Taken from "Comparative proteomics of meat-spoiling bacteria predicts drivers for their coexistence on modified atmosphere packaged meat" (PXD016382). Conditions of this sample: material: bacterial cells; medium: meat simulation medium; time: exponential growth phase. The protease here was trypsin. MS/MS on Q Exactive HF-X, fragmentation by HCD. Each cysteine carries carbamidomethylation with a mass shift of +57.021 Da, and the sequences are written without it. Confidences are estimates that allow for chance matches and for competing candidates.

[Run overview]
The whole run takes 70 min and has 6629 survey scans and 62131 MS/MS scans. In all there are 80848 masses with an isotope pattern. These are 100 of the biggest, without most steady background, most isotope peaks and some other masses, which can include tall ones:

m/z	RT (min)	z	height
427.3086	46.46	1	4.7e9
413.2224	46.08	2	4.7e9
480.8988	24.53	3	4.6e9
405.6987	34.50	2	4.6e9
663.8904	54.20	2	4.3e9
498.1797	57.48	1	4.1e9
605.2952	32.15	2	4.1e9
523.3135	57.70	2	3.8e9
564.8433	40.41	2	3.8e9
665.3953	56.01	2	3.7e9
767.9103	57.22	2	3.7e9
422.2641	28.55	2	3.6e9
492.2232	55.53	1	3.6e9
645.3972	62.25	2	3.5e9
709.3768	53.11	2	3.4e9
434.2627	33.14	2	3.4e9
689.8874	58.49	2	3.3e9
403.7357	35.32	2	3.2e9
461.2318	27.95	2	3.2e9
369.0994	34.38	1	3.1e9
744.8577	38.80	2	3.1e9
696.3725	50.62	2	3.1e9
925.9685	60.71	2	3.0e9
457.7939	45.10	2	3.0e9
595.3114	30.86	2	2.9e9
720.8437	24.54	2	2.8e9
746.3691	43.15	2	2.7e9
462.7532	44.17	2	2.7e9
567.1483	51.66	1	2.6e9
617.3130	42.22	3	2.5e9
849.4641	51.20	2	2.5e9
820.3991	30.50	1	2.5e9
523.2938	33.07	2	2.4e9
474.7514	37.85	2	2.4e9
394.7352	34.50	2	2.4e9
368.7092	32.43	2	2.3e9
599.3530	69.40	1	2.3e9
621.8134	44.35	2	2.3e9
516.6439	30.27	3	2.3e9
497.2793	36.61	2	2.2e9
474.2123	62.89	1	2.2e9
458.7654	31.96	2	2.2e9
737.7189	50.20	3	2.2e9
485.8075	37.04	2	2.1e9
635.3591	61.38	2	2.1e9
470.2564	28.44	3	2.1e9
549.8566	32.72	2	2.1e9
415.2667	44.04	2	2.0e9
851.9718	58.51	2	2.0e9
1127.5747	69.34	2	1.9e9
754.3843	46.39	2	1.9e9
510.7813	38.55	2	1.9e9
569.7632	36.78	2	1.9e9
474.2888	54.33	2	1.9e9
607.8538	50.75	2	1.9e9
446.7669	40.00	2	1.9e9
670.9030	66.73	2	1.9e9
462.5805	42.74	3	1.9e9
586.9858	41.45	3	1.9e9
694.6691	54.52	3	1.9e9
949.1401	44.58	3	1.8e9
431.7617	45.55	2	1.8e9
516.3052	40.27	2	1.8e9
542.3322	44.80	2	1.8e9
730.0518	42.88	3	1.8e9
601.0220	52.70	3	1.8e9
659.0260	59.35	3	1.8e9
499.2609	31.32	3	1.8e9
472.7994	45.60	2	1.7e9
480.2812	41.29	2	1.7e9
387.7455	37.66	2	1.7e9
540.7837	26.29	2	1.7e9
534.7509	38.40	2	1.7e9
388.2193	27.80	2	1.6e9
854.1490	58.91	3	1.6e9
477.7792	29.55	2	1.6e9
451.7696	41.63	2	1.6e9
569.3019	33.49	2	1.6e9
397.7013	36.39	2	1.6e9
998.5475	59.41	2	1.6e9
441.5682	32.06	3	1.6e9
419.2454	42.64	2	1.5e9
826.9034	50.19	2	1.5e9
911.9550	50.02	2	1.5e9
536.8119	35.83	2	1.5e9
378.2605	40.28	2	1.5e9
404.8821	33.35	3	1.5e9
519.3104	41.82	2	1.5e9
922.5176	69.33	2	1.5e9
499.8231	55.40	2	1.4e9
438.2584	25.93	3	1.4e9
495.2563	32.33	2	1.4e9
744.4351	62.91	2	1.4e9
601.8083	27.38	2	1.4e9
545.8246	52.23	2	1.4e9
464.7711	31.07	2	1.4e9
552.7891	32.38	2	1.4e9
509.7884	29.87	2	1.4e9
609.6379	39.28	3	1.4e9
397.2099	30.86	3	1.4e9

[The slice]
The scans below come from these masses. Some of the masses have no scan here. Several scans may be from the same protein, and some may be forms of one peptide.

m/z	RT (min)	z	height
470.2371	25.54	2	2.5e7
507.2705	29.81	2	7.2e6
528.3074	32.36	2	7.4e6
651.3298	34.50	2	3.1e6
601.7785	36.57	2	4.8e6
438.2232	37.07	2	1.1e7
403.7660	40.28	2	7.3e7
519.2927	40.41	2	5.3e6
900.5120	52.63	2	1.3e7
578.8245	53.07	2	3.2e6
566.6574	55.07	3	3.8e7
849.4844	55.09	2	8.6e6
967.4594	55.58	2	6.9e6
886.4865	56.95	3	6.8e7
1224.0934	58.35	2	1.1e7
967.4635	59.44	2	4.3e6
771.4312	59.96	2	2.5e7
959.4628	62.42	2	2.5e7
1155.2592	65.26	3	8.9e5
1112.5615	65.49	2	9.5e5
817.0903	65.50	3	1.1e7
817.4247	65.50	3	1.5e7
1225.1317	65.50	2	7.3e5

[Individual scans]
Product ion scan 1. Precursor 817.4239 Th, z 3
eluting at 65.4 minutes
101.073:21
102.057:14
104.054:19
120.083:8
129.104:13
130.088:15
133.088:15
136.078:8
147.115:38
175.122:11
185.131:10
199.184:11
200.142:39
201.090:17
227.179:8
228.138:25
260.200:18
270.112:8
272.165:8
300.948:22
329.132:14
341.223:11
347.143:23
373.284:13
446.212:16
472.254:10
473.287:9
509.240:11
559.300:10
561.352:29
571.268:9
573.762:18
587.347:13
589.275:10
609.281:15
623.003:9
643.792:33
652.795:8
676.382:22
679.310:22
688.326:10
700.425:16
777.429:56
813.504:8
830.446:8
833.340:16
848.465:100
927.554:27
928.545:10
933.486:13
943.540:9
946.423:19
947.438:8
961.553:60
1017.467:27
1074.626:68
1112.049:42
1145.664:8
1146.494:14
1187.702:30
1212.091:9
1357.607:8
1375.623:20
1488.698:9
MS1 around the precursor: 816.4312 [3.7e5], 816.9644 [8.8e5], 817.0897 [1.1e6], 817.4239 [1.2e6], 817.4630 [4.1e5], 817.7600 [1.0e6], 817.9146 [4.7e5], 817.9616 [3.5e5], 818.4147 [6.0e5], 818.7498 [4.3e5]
Identified fragments: 147.12 is y1 +K | 260.20 is y2 +I | 373.28 is y3 +L | 561.35 is y5 +GM | 676.38 is y6 +D | 777.43 is y7 +T | 848.47 is y8 +A | 961.55 is y9 +L | 1074.63 is y10 +L | 1145.66 is y11 +A | 472.25 is b4 | 833.34 is b7 +DMD | 946.42 is b8 +I | 1017.47 is b9 +A | 509.24 is b9^2+ | 1146.49 is b10 +E | 573.76 is b10^2+ | 609.28 is b11^2+ +A | 652.80 is b12^2+ +S | 1375.62 is b13 +A | 688.33 is b13^2+ | 1488.70 is b14 +L | 129.10 is y1-H2O | 130.09 is y1-NH3 | 830.45 is y8-H2O | 943.54 is y9-H2O | 643.79 is b12-H2O^2+ | 1357.61 is b13-H2O | 679.31 is b13-H2O^2+ | 185.13 is internal IA | 199.18 is internal LL-CO | 201.09 is internal AE | 227.18 is internal LL | 272.17 is internal SAL | 102.06 is E immonium | 104.05 is M immonium
Proposed sequence: DKIDDMDIAEASALLATDGMLIK via the M+1 peak
Certainty: 0.99
Also possible: nothing close
From: Arsenate reductase family protein (RAK27_00465, A0AAW9JY41)

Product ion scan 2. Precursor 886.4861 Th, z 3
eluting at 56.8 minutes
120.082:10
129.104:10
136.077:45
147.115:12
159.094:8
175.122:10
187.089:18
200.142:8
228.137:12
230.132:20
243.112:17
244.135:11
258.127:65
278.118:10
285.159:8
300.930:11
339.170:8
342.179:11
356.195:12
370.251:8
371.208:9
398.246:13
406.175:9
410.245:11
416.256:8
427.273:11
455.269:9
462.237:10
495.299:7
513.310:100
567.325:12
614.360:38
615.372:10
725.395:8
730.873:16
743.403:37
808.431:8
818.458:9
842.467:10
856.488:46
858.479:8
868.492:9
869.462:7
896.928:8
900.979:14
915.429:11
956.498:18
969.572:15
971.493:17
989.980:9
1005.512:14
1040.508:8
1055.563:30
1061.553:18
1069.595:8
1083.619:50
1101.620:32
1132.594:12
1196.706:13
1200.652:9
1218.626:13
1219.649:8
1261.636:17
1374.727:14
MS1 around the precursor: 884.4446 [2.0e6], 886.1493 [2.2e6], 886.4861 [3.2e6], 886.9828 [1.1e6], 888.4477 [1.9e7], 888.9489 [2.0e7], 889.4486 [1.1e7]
Identified fragments: 147.12 is y1 +K | 416.26 is y4 +PTA | 513.31 is y5 +P | 614.36 is y6 +T | 743.40 is y7 +E | 856.49 is y8 +L | 969.57 is y9 +L | 1083.62 is y10 +N | 1196.71 is y11 +I | 258.13 is b2 +AW | 371.21 is b3 +L | 956.50 is b8 | 1055.56 is b9 +V | 1218.63 is b10 +Y | 730.87 is b12^2+ +NQ | 900.98 is b15^2+ +INL | 129.10 is y1-H2O | 200.14 is y2-H2O | 398.25 is y4-H2O | 495.30 is y5-H2O | 725.40 is y7-H2O | 842.47 is y15-NH3^2+ | 230.13 is a2 | 228.14 is internal IN | 243.11 is internal NQ | 278.12 is internal YN | 356.20 is internal NQI | 406.18 is internal YNQ | 136.08 is Y immonium | 159.09 is W immonium
Proposed sequence: AWLDENKVVYNQINLLETPPTAK via the M+1 peak
Certainty: 0.99
Also possible: nothing close
From: Arsenate reductase family protein (RAK27_00465, A0AAW9JY41)

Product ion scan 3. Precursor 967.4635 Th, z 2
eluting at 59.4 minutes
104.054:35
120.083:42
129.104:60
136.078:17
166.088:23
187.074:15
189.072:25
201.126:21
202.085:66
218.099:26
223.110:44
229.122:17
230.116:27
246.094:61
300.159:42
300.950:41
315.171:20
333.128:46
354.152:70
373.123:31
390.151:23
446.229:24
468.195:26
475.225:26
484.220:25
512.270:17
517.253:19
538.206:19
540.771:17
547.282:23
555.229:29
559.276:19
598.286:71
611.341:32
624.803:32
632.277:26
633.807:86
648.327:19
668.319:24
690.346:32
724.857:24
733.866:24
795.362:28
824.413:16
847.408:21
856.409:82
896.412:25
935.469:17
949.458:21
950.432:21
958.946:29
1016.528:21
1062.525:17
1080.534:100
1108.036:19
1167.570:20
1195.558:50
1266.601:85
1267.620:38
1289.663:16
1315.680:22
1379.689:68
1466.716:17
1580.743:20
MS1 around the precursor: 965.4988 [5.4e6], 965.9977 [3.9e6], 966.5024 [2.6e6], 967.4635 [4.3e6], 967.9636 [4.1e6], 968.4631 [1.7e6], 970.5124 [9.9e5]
Identified fragments: 166.09 is y1 +F | 223.11 is y2 +G | 354.15 is y3 +M | 468.20 is y4 +N | 555.23 is y5 +S | 668.32 is y6 +L | 446.23 is b4 | 547.28 is b5 +T | 648.33 is b6 +T | 795.36 is b7 +M(ox) | 896.41 is b8 +T | 1080.53 is b10 +AI | 540.77 is b10^2+ | 1195.56 is b11 +D | 598.29 is b11^2+ | 1266.60 is b12 +A | 633.81 is b12^2+ | 1379.69 is b13 +L | 690.35 is b13^2+ | 1466.72 is b14 +S | 733.87 is b14^2+ | 856.41 is b16^2+ +NM | 538.21 is y5-NH3 | 949.46 is y9-H2O | 300.16 is b3-NH3 | 950.43 is b9-NH3 | 475.23 is b9-H2O^2+ | 1062.53 is b10-H2O | 624.80 is b12-H2O^2+ | 1315.68 is b13-CH4SO | 724.86 is b14-H2O^2+ | 847.41 is b16-H2O^2+ | 1167.57 is a11 | 958.95 is parent-NH3^2+ | 187.07 is internal DA | 189.07 is internal MG | 201.13 is internal LS | 202.09 is internal SN | 218.10 is internal NM-CO | 229.12 is internal ID | 246.09 is internal NM | 315.17 is internal LSN | 333.13 is internal SNM | 390.15 is internal SNMG | 104.05 is M immonium | 120.08 is F immonium
Proposed sequence: KTSETTM(ox)TAIDALSNMGF
Certainty: 0.99
Also possible: nothing close
From: Phage protein (RAK27_09470, A0AAW9K646)

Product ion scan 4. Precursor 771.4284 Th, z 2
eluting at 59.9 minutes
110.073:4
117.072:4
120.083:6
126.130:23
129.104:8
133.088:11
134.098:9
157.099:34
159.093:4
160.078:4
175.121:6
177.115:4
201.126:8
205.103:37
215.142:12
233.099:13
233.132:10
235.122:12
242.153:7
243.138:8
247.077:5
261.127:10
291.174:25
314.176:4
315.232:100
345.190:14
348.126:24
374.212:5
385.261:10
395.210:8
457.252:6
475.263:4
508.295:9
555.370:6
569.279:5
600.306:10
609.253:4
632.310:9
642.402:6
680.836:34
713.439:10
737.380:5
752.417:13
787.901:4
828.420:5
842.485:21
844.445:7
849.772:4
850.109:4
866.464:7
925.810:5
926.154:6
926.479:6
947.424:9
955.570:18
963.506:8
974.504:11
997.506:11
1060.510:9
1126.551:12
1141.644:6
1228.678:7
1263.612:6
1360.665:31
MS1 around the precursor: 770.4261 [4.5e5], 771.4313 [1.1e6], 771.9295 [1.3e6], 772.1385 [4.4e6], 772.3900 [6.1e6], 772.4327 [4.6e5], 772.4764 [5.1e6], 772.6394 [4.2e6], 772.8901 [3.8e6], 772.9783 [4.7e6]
Identified fragments: 175.12 is y1 +R | 385.26 is y3 +PI | 555.37 is y5 +GL | 642.40 is y6 +S | 713.44 is y7 +A | 842.49 is y8 +E | 955.57 is y9 +I | 1141.64 is y10 +W | 1228.68 is y11 +S | 243.14 is b2 +EL | 314.18 is b3 +A | 569.28 is b5-H2O | 215.14 is a2 | 159.09 is W immonium
Proposed sequence: ELASWIEASGLPIR
Certainty: 0.99
Also possible: nothing close
From: Arsenate reductase family protein (RAK27_00465, A0AAW9JY41)

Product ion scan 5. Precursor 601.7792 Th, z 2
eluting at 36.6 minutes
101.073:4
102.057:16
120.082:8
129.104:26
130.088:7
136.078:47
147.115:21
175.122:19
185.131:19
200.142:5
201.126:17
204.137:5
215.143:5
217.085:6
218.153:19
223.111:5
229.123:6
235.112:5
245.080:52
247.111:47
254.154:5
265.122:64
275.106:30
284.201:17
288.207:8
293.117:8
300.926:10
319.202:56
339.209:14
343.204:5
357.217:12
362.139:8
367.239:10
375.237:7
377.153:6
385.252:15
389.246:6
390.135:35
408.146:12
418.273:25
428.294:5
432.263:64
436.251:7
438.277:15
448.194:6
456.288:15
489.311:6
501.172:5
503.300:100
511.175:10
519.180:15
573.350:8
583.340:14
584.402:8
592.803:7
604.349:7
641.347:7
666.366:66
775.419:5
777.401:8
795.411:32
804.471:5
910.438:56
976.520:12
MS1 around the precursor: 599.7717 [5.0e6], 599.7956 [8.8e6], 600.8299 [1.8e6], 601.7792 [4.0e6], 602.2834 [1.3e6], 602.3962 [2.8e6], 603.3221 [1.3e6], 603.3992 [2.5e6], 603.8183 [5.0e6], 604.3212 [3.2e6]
Identified fragments: 175.12 is y1 +R | 288.21 is y2 +I | 375.24 is y3 +S | 432.26 is y4 +G | 503.30 is y5 +A | 666.37 is y6 +Y | 795.41 is y7 +E | 910.44 is y8 +D | 293.12 is b2 +EY | 408.15 is b3 +D | 777.40 is y7-H2O | 275.11 is b2-H2O | 390.14 is b3-H2O | 519.18 is b4-H2O | 102.06 is a1 | 265.12 is a2 | 201.13 is internal SI | 217.09 is internal DE-CO | 235.11 is internal YA | 245.08 is internal DE | 136.08 is Y immonium
Proposed sequence: EYDEYAGSIR
Certainty: 0.99
Also possible: nothing close
From: ABC transporter transmembrane domain-containing protein (RAK27_05750, A0AAW9K1C0)

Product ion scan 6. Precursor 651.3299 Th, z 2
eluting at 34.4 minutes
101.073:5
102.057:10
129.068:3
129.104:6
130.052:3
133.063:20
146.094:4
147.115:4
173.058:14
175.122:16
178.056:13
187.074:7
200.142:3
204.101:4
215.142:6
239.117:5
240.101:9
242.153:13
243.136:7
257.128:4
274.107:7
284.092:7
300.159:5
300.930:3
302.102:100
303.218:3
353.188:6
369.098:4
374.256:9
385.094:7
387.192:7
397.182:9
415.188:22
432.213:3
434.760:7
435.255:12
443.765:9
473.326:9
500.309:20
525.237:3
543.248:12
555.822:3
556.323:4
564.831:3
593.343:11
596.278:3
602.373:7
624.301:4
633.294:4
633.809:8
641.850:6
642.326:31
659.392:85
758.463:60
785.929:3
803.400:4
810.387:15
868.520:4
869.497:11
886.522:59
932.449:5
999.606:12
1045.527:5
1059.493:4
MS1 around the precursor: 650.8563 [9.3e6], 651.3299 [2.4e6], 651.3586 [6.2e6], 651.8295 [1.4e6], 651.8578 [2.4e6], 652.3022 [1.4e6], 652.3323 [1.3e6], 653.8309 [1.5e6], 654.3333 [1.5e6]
Identified fragments: 133.06 is y1 +N | 204.10 is y2 +A | 803.40 is y8 | 932.45 is y9 +E | 1045.53 is y10 +L | 257.13 is b2 +QQ | 187.07 is y2-NH3 | 543.25 is y6-NH3 | 239.12 is b2-H2O | 240.10 is b2-NH3 | 353.19 is b3-NH3 | 596.28 is b5-H2O | 101.07 is a1 | 642.33 is parent-H2O^2+ | 102.06 is E immonium
Proposed sequence: QQLEDKLEGGAN
Certainty: 0.90
Also possible: nothing close
From: ABC transporter transmembrane domain-containing protein (RAK27_05750, A0AAW9K1C0)

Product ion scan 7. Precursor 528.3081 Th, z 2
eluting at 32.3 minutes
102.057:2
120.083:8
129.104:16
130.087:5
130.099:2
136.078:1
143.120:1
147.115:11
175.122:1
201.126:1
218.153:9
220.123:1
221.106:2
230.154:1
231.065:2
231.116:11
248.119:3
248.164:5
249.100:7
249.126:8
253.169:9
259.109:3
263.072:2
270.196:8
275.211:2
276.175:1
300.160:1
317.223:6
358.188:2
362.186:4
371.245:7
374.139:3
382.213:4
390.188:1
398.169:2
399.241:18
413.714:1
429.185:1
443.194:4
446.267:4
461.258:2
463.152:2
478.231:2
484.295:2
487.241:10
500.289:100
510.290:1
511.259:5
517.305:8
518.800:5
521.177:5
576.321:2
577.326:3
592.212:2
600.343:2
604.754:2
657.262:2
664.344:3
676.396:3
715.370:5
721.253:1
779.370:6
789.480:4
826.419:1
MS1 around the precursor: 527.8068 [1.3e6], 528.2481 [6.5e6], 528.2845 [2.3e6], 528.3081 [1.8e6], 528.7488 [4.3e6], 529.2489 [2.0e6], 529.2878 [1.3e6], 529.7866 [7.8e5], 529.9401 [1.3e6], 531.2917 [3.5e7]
Identified fragments: 147.12 is y1 +K | 248.16 is y2 +T | 577.33 is y5 +SIE | 676.40 is y6 +V | 789.48 is y7 +L | 129.10 is y1-H2O | 130.09 is y1-NH3 | 230.15 is y2-H2O | 248.12 is b2-H2O | 249.10 is b2-NH3 | 362.19 is b3-NH3 | 461.26 is b4-NH3 | 518.80 is parent-H2O^2+ | 102.06 is E immonium
Proposed sequence: QHLVSIETK via the M+1 peak
Certainty: 0.90
Also possible: nothing close
From: Phage protein (RAK27_09470, A0AAW9K646)

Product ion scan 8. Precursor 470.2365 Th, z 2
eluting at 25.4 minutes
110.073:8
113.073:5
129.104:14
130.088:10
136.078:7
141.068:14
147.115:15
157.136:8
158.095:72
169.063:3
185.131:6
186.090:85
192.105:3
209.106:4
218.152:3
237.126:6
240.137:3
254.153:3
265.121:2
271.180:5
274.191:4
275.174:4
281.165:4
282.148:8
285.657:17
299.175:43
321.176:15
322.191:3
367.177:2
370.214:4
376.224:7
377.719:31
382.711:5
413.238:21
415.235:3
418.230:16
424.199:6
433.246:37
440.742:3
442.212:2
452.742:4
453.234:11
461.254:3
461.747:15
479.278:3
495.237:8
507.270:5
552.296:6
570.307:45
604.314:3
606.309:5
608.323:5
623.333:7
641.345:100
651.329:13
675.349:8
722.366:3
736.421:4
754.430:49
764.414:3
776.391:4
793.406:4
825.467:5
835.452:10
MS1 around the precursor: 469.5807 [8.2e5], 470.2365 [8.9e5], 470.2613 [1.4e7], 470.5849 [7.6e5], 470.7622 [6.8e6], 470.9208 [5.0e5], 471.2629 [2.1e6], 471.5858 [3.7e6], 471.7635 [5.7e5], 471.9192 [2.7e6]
Identified fragments: 274.19 is y2 +VR | 604.31 is y6 | 675.35 is y7 +A | 776.39 is y8 +T | 265.12 is b2 +YT | 158.10 is y1-NH3 | 237.13 is a2 | 136.08 is Y immonium
Proposed sequence: YTAGASDVR
Certainty: 0.90
Also possible: nothing close
From: ESAT-6-like protein (RAK27_16050, A0AAW9K6D4)

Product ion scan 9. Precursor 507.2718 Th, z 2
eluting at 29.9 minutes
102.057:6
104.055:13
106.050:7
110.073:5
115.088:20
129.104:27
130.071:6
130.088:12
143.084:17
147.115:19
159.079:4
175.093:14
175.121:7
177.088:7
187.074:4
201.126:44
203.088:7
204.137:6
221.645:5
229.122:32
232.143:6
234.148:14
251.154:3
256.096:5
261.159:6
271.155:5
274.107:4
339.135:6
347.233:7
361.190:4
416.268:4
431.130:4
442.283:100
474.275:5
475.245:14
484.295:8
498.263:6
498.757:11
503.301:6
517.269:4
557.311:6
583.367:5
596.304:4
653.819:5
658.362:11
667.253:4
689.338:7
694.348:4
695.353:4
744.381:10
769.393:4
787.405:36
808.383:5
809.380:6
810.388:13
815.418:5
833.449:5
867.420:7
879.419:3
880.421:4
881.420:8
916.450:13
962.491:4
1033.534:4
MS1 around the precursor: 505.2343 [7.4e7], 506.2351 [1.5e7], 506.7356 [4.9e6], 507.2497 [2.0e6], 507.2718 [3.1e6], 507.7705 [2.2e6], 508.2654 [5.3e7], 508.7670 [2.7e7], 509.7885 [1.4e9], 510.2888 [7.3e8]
Identified fragments: 147.12 is y1 +K | 204.14 is y2 +G | 261.16 is y3 +G | 867.42 is b8 | 129.10 is y1-H2O | 130.09 is y1-NH3 | 498.26 is parent-H2O^2+ | 498.76 is parent-NH3^2+
Proposed sequence: RFFNTSGGK
Certainty: 0.90
Also possible: nothing close
From: Arsenate reductase family protein (RAK27_00465, A0AAW9JY41)
Likely co-fragmented peptide: VEETDPGIR [z=2] - 175.12 is y1 | 229.12 is b2 | 442.28 is y4 | 557.31 is y5 | 658.36 is y6 | 787.41 is y7 | 916.45 is y8

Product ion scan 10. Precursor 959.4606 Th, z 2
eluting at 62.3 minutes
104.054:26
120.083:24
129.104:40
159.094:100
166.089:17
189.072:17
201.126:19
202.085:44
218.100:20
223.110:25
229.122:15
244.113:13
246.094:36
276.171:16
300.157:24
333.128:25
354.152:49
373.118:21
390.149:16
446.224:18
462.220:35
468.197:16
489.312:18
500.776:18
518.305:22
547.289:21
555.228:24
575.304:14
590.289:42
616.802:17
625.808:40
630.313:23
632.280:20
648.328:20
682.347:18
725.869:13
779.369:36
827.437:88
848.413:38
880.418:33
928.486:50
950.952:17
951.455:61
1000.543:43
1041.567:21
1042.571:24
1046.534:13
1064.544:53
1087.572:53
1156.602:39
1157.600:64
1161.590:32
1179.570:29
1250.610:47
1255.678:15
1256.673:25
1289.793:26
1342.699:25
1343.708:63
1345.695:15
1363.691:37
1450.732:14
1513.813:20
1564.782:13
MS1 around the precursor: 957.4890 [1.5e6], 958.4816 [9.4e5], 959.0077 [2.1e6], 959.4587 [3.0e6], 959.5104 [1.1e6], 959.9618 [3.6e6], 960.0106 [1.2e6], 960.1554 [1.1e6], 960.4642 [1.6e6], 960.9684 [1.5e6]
Against scan 3, the neutral mass is about 16.01 Da lighter. Recurring here: scan 3's b4, b6, y1, y2, y3, y4 and y5. Moved by the same mass, divided by the ion's charge: scan 3's b7 to 779.37, b8 to 880.42, b10 to 1064.54, b11 to 1179.57, b11^2+ to 590.29.
Identified fragments: 166.09 is y1 +F | 223.11 is y2 +G | 354.15 is y3 +M | 468.20 is y4 +N | 555.23 is y5 +S | 446.22 is b4 | 648.33 is b6 +TT | 779.37 is b7 +M | 880.42 is b8 +T | 951.46 is b9 +A | 1064.54 is b10 +I | 1179.57 is b11 +D | 590.29 is b11^2+ | 1250.61 is b12 +A | 625.81 is b12^2+ | 1363.69 is b13 +L | 682.35 is b13^2+ | 1450.73 is b14 +S | 725.87 is b14^2+ | 1564.78 is b15 +N | 848.41 is b16^2+ +M | 300.16 is b3-NH3 | 630.31 is b6-H2O | 1046.53 is b10-H2O | 616.80 is b12-H2O^2+ | 1345.70 is b13-H2O | 950.95 is parent-NH3^2+ | 189.07 is internal MG | 201.13 is internal LS | 202.09 is internal SN | 218.10 is internal NM-CO | 229.12 is internal ID | 246.09 is internal NM | 333.13 is internal SNM | 390.15 is internal SNMG | 104.05 is M immonium | 120.08 is F immonium
Proposed sequence: KTSETTMTAIDALSNMGF
Certainty: 0.99
Also possible: nothing close
From: Phage protein (RAK27_09470, A0AAW9K646)
Likely co-fragmented peptide: FAWGLSVDITPPDLETR [z=2] - 276.17 is y2 | 462.22 is b4 | 575.30 is b5 | 827.44 is y7 | 928.49 is y8 | 1041.57 is y9 | 1156.60 is y10 | 1342.70 is y12

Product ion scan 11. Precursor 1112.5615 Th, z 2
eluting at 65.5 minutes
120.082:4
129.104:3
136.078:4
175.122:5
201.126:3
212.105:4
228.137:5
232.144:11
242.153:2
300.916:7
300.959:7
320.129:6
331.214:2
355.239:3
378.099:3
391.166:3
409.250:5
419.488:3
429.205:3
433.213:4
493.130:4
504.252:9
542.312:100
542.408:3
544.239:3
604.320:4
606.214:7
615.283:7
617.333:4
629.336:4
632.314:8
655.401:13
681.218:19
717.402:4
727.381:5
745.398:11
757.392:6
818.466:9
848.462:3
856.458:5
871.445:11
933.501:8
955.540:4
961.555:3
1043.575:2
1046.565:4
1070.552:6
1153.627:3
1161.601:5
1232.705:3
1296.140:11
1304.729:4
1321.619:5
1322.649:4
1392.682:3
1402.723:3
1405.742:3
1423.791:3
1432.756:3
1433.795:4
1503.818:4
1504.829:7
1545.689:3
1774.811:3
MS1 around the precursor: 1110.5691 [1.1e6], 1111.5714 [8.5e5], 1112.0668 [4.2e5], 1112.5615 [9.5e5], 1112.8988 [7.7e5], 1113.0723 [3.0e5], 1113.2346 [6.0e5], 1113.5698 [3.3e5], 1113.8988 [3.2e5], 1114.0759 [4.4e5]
Identified fragments: 848.46 is y8 | 961.56 is y9 +L | 1232.71 is y12 +SAL | 1503.82 is y15 +AEA | 606.21 is b5 | 129.10 is y1-H2O | 201.13 is a2 | 1504.83 is y15 M+1
Proposed sequence: IDDM(ox)DIAEASALLATDGMLIK via the M+2 peak
Certainty: 0.75
Also possible: nothing close
From: Arsenate reductase family protein (RAK27_00465, A0AAW9JY41), if the peptide is right

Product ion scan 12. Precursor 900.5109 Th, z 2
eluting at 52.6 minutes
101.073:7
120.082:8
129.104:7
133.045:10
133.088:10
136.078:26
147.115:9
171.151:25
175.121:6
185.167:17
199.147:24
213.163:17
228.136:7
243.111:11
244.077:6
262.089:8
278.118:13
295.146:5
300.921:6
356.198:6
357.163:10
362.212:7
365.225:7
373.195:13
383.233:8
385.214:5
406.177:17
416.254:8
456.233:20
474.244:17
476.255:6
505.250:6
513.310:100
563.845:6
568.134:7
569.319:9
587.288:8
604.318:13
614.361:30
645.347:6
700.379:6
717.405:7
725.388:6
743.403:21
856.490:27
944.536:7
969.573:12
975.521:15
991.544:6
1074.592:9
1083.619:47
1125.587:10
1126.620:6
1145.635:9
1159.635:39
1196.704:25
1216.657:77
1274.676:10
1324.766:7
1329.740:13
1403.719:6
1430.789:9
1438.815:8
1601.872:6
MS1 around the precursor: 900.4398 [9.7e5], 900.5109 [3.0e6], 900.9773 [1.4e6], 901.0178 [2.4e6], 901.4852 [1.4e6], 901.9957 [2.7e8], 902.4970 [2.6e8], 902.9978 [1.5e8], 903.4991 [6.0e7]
Identified fragments: 147.12 is y1 +K | 416.25 is y4 +PTA | 513.31 is y5 +P | 614.36 is y6 +T | 743.40 is y7 +E | 856.49 is y8 +L | 969.57 is y9 +L | 1083.62 is y10 +N | 1196.70 is y11 +I | 1324.77 is y12 +Q | 1438.82 is y13 +N | 1601.87 is y14 +Y | 199.15 is b2 +VV | 362.21 is b3 +Y | 476.26 is b4 +N | 604.32 is b5 +Q | 717.41 is b6 +I | 944.54 is b8 +NL | 129.10 is y1-H2O | 725.39 is y7-H2O | 587.29 is b5-NH3 | 700.38 is b6-NH3 | 171.15 is a2 | 228.14 is internal IN | 243.11 is internal NQ | 278.12 is internal YN | 356.20 is internal NQI | 406.18 is internal YNQ | 505.25 is internal VYNQ | 101.07 is Q immonium | 136.08 is Y immonium
Proposed sequence: VVYNQINLLETPPTAK
Certainty: 0.99
Also possible: nothing close
From: Arsenate reductase family protein (RAK27_00465, A0AAW9JY41)

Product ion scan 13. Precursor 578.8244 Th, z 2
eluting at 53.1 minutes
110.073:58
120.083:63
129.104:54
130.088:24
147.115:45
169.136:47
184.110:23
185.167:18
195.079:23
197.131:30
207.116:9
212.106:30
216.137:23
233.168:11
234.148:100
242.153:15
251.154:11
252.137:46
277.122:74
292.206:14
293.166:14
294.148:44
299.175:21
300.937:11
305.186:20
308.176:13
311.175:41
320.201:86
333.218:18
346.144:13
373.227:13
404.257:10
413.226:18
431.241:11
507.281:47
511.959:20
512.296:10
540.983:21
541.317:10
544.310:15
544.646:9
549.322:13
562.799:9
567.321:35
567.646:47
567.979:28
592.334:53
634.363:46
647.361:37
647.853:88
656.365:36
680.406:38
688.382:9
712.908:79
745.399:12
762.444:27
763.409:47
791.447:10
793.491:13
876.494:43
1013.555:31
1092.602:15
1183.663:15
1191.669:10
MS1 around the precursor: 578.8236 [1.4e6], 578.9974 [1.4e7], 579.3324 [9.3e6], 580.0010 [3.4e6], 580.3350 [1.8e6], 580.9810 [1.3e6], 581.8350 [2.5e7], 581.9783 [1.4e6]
Identified fragments: 147.12 is y1 +K | 234.15 is y2 +S | 305.19 is y3 +A | 404.26 is y4 +V | 567.32 is y5 +Y | 680.41 is y6 +I | 793.49 is y7 +I | 129.10 is y1-H2O | 130.09 is y1-NH3 | 216.14 is y2-H2O | 346.14 is b3-H2O | 120.08 is F immonium
Proposed sequence: ESFIIYVASK
Certainty: 0.98
Also possible: nothing close
From: Phage protein (RAK27_09470, A0AAW9K646)

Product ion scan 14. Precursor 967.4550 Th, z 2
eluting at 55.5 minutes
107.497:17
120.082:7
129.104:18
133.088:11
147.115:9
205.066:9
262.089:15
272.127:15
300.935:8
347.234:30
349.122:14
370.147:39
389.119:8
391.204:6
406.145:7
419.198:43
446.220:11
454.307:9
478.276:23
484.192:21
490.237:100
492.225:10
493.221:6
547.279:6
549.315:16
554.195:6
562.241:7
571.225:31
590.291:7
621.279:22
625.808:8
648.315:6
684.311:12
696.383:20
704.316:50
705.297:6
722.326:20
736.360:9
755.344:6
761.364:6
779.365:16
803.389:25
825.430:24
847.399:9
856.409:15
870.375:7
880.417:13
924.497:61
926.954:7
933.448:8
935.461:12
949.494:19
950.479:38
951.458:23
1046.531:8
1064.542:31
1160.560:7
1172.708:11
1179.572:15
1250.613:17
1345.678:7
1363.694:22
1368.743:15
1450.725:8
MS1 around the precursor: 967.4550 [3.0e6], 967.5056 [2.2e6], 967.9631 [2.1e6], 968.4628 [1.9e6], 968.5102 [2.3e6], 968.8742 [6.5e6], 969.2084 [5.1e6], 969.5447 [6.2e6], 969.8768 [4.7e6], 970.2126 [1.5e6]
Relative to scan 10, the neutral mass is about 15.99 Da heavier. The peaks in common include scan 10's b9, b10, b11, b11^2+, b12, b12^2+, b13 and b14. Moved by the same mass, divided by the ion's charge: that scan's b16^2+ to 856.41, y3 to 370.15, y4 to 484.19, y5 to 571.23.
Identified fragments: 370.15 is y3 +M(ox)GF | 484.19 is y4 +N | 571.23 is y5 +S | 684.31 is y6 +L | 755.34 is y7 +A | 870.38 is y8 +D | 547.28 is b5 | 779.37 is b7 +TM | 880.42 is b8 +T | 951.46 is b9 +A | 1064.54 is b10 +I | 1179.57 is b11 +D | 590.29 is b11^2+ | 1250.61 is b12 +A | 625.81 is b12^2+ | 1363.69 is b13 +L | 1450.73 is b14 +S | 856.41 is b16^2+ +NM(ox) | 554.20 is y5-NH3 | 761.36 is b7-H2O | 933.45 is b9-H2O | 1046.53 is b10-H2O | 1345.68 is b13-H2O | 847.40 is b16-H2O^2+ | 935.46 is parent-CH4SO^2+ | 349.12 is internal SNM(ox) | 406.15 is internal SNM(ox)G | 120.08 is F immonium
Proposed sequence: KTSETTMTAIDALSNM(ox)GF
Certainty: 0.90
Also possible: nothing close
From: Phage protein (RAK27_09470, A0AAW9K646)

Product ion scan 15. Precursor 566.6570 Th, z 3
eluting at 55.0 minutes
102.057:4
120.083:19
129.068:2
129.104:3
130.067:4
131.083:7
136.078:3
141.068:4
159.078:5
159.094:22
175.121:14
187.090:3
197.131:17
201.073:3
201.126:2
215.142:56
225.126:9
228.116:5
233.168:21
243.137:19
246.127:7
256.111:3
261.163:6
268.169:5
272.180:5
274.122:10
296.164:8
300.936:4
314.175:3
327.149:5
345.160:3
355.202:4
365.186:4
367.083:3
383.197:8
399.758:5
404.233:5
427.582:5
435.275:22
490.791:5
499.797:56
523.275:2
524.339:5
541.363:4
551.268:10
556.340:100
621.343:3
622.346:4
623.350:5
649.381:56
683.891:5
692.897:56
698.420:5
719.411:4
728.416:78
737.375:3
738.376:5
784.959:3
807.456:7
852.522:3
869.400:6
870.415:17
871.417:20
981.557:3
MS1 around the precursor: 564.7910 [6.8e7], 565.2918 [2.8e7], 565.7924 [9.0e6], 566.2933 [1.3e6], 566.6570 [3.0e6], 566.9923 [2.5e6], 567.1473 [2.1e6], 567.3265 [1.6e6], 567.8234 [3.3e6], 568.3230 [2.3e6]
Relative to scan 4, the neutral mass is about 156.11 Da heavier. Shared peaks include scan 4's b2, b3 and y1. Shifted by that mass: that scan's y3 to 541.36 (y4 here).
Identified fragments: 175.12 is y1 +R | 541.36 is y4 +PIR | 399.76 is y7^2+ +SGL | 435.28 is y8^2+ +A | 499.80 is y9^2+ +E | 556.34 is y10^2+ +I | 649.38 is y11^2+ +W | 692.90 is y12^2+ +S | 728.42 is y13^2+ +A | 784.96 is y14^2+ +L | 243.14 is b2 +EL | 314.18 is b3 +A | 524.34 is y4-NH3 | 852.52 is y8-NH3 | 981.56 is y9-NH3 | 490.79 is y9-H2O^2+ | 683.89 is y12-H2O^2+ | 719.41 is y13-H2O^2+ | 225.13 is b2-H2O | 296.16 is b3-H2O | 383.20 is b4-H2O | 102.06 is a1 | 215.14 is a2 | 131.08 is internal AS-CO | 141.07 is internal AS-H2O | 159.08 is internal AS | 246.13 is internal SW-CO | 256.11 is internal SW-H2O | 268.17 is internal GLP | 274.12 is internal SW | 327.15 is internal ASW-H2O | 345.16 is internal ASW | 355.20 is internal SGLP | 159.09 is W immonium
Proposed sequence: ELASWIEASGLPIRR
Certainty: 0.99
Also possible: nothing close
From: Arsenate reductase family protein (RAK27_00465, A0AAW9JY41)

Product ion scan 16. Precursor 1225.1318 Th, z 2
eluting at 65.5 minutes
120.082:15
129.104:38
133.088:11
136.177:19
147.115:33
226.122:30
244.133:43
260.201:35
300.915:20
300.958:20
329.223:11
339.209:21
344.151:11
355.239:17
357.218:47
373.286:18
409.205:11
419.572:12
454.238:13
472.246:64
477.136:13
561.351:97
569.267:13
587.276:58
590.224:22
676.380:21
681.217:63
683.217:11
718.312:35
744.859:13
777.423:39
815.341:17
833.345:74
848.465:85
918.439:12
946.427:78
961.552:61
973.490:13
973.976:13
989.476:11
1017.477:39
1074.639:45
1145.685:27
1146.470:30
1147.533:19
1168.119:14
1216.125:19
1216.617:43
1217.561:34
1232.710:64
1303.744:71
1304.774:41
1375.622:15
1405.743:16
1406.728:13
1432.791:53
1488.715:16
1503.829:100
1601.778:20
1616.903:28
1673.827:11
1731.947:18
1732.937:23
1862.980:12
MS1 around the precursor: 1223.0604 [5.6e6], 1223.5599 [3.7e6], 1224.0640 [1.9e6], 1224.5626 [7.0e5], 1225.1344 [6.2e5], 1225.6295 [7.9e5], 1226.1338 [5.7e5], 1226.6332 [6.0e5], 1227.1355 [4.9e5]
Identified fragments: 147.12 is y1 +K | 260.20 is y2 +I | 373.29 is y3 +L | 561.35 is y5 +GM | 676.38 is y6 +D | 777.42 is y7 +T | 848.47 is y8 +A | 961.55 is y9 +L | 1074.64 is y10 +L | 1145.69 is y11 +A | 1232.71 is y12 +S | 1303.74 is y13 +A | 1432.79 is y14 +E | 1503.83 is y15 +A | 1616.90 is y16 +I | 1731.95 is y17 +D | 1862.98 is y18 +M | 244.13 is b2 +DK | 357.22 is b3 +I | 472.25 is b4 +D | 587.28 is b5 +D | 718.31 is b6 +M | 833.35 is b7 +D | 946.43 is b8 +I | 1017.48 is b9 +A | 1217.56 is b11 +EA | 1375.62 is b13 +SA | 1488.72 is b14 +L | 744.86 is b14^2+ | 129.10 is y1-H2O | 226.12 is b2-H2O | 339.21 is b3-H2O | 454.24 is b4-H2O | 569.27 is b5-H2O | 815.34 is b7-H2O | 329.22 is a3 | 918.44 is a8 | 989.48 is a9 | 1216.13 is parent-H2O^2+ | 1216.62 is parent-NH3^2+ | 344.15 is internal IDD | 477.14 is internal DDMD | 1732.94 is y17 M+1
Proposed sequence: DKIDDMDIAEASALLATDGMLIK
Certainty: 0.99
Also possible: nothing close
From: Arsenate reductase family protein (RAK27_00465, A0AAW9JY41)

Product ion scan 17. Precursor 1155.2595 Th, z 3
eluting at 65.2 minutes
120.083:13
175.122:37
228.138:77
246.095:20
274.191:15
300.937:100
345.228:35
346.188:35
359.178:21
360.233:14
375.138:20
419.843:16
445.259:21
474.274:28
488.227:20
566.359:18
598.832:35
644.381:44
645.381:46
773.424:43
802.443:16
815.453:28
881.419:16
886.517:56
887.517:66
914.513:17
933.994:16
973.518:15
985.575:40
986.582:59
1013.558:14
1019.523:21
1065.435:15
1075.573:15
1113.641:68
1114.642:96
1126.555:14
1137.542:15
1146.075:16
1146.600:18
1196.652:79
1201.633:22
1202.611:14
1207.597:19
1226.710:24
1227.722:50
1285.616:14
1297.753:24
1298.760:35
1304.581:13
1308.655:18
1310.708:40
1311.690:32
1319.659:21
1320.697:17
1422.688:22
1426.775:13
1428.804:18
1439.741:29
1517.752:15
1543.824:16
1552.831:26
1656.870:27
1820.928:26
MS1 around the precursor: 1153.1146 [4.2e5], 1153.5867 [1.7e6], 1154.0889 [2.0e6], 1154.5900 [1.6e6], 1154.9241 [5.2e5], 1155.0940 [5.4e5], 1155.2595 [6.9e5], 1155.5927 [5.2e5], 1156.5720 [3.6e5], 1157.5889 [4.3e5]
Identified fragments: 175.12 is y1 +R | 346.19 is y3 +NG | 445.26 is y4 +V | 815.45 is y7 +QEL | 914.51 is y8 +V | 1196.65 is y11 +PNA | 598.83 is y11^2+ | 1310.71 is y12 +N | 1439.74 is y13 +E | 1552.83 is y14 +I | 1019.52 is y19-H2O^2+ | 1517.75 is b14-H2O
Proposed sequence: GSASYNRVEELLSESSSIIENPNAVQELVNGR via the M+2 peak
Certainty: 0.90
Also possible: nothing close
From: ABC transporter transmembrane domain-containing protein (RAK27_05750, A0AAW9K1C0)

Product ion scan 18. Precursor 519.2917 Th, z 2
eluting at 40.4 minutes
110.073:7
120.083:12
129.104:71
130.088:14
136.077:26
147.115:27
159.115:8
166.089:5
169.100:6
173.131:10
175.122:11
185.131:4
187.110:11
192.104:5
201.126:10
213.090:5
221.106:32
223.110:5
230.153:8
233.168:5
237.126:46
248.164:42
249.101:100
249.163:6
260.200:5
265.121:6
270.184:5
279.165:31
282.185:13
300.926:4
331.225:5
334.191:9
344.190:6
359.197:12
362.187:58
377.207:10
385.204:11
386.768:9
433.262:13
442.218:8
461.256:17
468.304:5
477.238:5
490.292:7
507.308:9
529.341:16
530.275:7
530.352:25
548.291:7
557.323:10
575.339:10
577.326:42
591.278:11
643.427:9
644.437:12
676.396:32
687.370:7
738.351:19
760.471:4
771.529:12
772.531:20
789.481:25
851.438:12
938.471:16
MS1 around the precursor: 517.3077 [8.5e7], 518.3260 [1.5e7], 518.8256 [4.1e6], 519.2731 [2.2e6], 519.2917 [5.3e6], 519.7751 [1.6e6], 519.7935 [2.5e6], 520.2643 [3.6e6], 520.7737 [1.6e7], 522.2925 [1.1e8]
Identified fragments: 147.12 is y1 +K | 248.16 is y2 +T | 377.21 is y3 +E | 490.29 is y4 +I | 577.33 is y5 +S | 676.40 is y6 +V | 789.48 is y7 +L | 249.10 is b2 +(pyro)-QH | 362.19 is b3 +L | 461.26 is b4 +V | 548.29 is b5 +S | 129.10 is y1-H2O | 130.09 is y1-NH3 | 230.15 is y2-H2O | 359.20 is y3-H2O | 530.28 is b5-H2O | 221.11 is a2 | 334.19 is a3 | 433.26 is a4 | 159.12 is internal VS-CO | 169.10 is internal VS-H2O | 173.13 is internal SI-CO | 187.11 is internal VS | 201.13 is internal SI | 110.07 is H immonium
Proposed sequence: (pyro)-QHLVSIETK
Certainty: 0.99
Also possible: nothing close
From: Phage protein (RAK27_09470, A0AAW9K646)

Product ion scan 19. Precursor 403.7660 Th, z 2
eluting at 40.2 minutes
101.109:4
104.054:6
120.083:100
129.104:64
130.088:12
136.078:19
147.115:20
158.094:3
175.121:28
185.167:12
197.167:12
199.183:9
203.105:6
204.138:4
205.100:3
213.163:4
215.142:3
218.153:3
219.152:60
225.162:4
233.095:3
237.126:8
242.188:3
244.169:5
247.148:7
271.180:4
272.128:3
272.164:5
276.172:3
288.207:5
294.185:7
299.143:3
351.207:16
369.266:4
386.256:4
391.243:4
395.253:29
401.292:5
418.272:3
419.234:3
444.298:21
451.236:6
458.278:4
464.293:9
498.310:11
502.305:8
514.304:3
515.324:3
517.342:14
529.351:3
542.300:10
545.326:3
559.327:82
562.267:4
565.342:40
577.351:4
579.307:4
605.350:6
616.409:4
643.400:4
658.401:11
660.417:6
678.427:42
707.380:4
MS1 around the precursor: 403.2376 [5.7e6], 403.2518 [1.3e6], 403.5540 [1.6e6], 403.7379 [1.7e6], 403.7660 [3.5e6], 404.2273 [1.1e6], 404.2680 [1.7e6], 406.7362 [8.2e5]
Identified fragments: 147.12 is y1 +K | 294.19 is y2 +F | 351.21 is y3 +G | 464.29 is y4 +L | 565.34 is y5 +T | 678.43 is y6 +L | 242.19 is b2 +KL | 660.42 is b6 | 129.10 is y1-H2O | 130.09 is y1-NH3 | 276.17 is y2-H2O | 225.16 is b2-NH3 | 101.11 is a1 | 395.25 is parent-NH3^2+ | 272.16 is internal TLG | 419.23 is internal TLGF | 120.08 is F immonium
Proposed sequence: KLTLGFK
Certainty: 0.99
Also possible: nothing close
From: Arsenate reductase family protein (RAK27_00465, A0AAW9JY41)

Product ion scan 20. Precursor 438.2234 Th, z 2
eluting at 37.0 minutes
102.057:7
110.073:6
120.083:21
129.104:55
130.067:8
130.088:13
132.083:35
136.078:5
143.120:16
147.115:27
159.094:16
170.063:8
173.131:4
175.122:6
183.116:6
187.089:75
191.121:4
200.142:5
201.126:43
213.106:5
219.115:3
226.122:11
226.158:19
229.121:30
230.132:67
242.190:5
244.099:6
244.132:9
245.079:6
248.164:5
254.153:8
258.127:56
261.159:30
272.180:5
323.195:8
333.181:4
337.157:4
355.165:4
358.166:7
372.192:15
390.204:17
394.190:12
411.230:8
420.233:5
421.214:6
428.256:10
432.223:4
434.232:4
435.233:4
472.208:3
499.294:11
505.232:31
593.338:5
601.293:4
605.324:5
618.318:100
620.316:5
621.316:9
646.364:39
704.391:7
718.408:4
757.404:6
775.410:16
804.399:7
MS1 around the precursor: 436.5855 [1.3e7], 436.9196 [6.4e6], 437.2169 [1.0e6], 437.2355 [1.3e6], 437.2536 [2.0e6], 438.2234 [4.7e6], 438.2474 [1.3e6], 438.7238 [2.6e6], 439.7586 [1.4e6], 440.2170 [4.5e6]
Identified fragments: 147.12 is y1 +K | 261.16 is y2 +N | 390.20 is y3 +E | 505.23 is y4 +D | 618.32 is y5 +L | 804.40 is y6 +W | 258.13 is b2 +AW | 129.10 is y1-H2O | 130.09 is y1-NH3 | 244.13 is y2-NH3 | 372.19 is y3-H2O | 601.29 is y5-NH3 | 394.19 is y6-NH3^2+ | 230.13 is a2 | 201.13 is internal LD-CO | 229.12 is internal LD | 245.08 is internal DE | 358.17 is internal LDE | 472.21 is internal LDEN | 102.06 is E immonium | 159.09 is W immonium
Proposed sequence: AWLDENK
Certainty: 0.99
Also possible: nothing close
From: Arsenate reductase family protein (RAK27_00465, A0AAW9JY41)

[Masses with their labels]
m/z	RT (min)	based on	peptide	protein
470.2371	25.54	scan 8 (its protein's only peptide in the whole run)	YTAGASDVR	ESAT-6-like protein (A0AAW9K6D4) (rests on one peptide)
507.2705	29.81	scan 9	RFFNTSGGK	Arsenate reductase family protein (A0AAW9JY41)
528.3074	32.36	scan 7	QHLVSIETK via the M+1 peak	Phage protein (A0AAW9K646)
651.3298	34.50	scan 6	QQLEDKLEGGAN	ABC transporter transmembrane domain-containing protein (A0AAW9K1C0)
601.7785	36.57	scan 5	EYDEYAGSIR	ABC transporter transmembrane domain-containing protein (A0AAW9K1C0)
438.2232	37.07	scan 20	AWLDENK	Arsenate reductase family protein (A0AAW9JY41)
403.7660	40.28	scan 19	KLTLGFK	Arsenate reductase family protein (A0AAW9JY41)
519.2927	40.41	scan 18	(pyro)-QHLVSIETK	Phage protein (A0AAW9K646)
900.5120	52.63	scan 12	VVYNQINLLETPPTAK	Arsenate reductase family protein (A0AAW9JY41)
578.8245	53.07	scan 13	ESFIIYVASK	Phage protein (A0AAW9K646)
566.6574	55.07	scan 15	ELASWIEASGLPIRR	Arsenate reductase family protein (A0AAW9JY41)
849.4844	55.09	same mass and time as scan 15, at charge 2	ELASWIEASGLPIRR	Arsenate reductase family protein (A0AAW9JY41)
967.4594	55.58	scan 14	KTSETTMTAIDALSNM(ox)GF	Phage protein (A0AAW9K646)
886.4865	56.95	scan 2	AWLDENKVVYNQINLLETPPTAK via the M+1 peak	Arsenate reductase family protein (A0AAW9JY41)
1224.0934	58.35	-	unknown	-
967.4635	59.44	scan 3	KTSETTM(ox)TAIDALSNMGF	Phage protein (A0AAW9K646)
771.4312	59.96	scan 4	ELASWIEASGLPIR	Arsenate reductase family protein (A0AAW9JY41)
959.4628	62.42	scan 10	KTSETTMTAIDALSNMGF	Phage protein (A0AAW9K646)
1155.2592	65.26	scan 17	GSASYNRVEELLSESSSIIENPNAVQELVNGR via the M+2 peak	ABC transporter transmembrane domain-containing protein (A0AAW9K1C0)
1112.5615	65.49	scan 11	IDDM(ox)DIAEASALLATDGMLIK via the M+2 peak (uncertain)	Arsenate reductase family protein (A0AAW9JY41), if the peptide is right
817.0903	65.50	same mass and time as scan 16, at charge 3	DKIDDMDIAEASALLATDGMLIK	Arsenate reductase family protein (A0AAW9JY41)
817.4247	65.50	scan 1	DKIDDMDIAEASALLATDGMLIK via the M+1 peak	Arsenate reductase family protein (A0AAW9JY41)
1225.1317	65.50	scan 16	DKIDDMDIAEASALLATDGMLIK	Arsenate reductase family protein (A0AAW9JY41)

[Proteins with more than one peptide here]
- Scans 1, 2, 4, 9, 12, 15, 16, 19 and 20: 8 peptides of Arsenate reductase family protein (RAK27_00465, A0AAW9JY41). These scans cover residues 18-63, 71-93 and 102-108 of its 117 residues. Scan 11 may belong here too.
- Scans 3, 7, 10, 13, 14 and 18: 3 peptides of Phage protein (RAK27_09470, A0AAW9K646). These scans cover residues 38-47, 56-64 and 72-89 of its 89 residues.
- Scans 5, 6 and 17: 3 peptides of ABC transporter transmembrane domain-containing protein (RAK27_05750, A0AAW9K1C0). These scans cover residues 304-335, 386-395 and 572-583 of its 583 residues.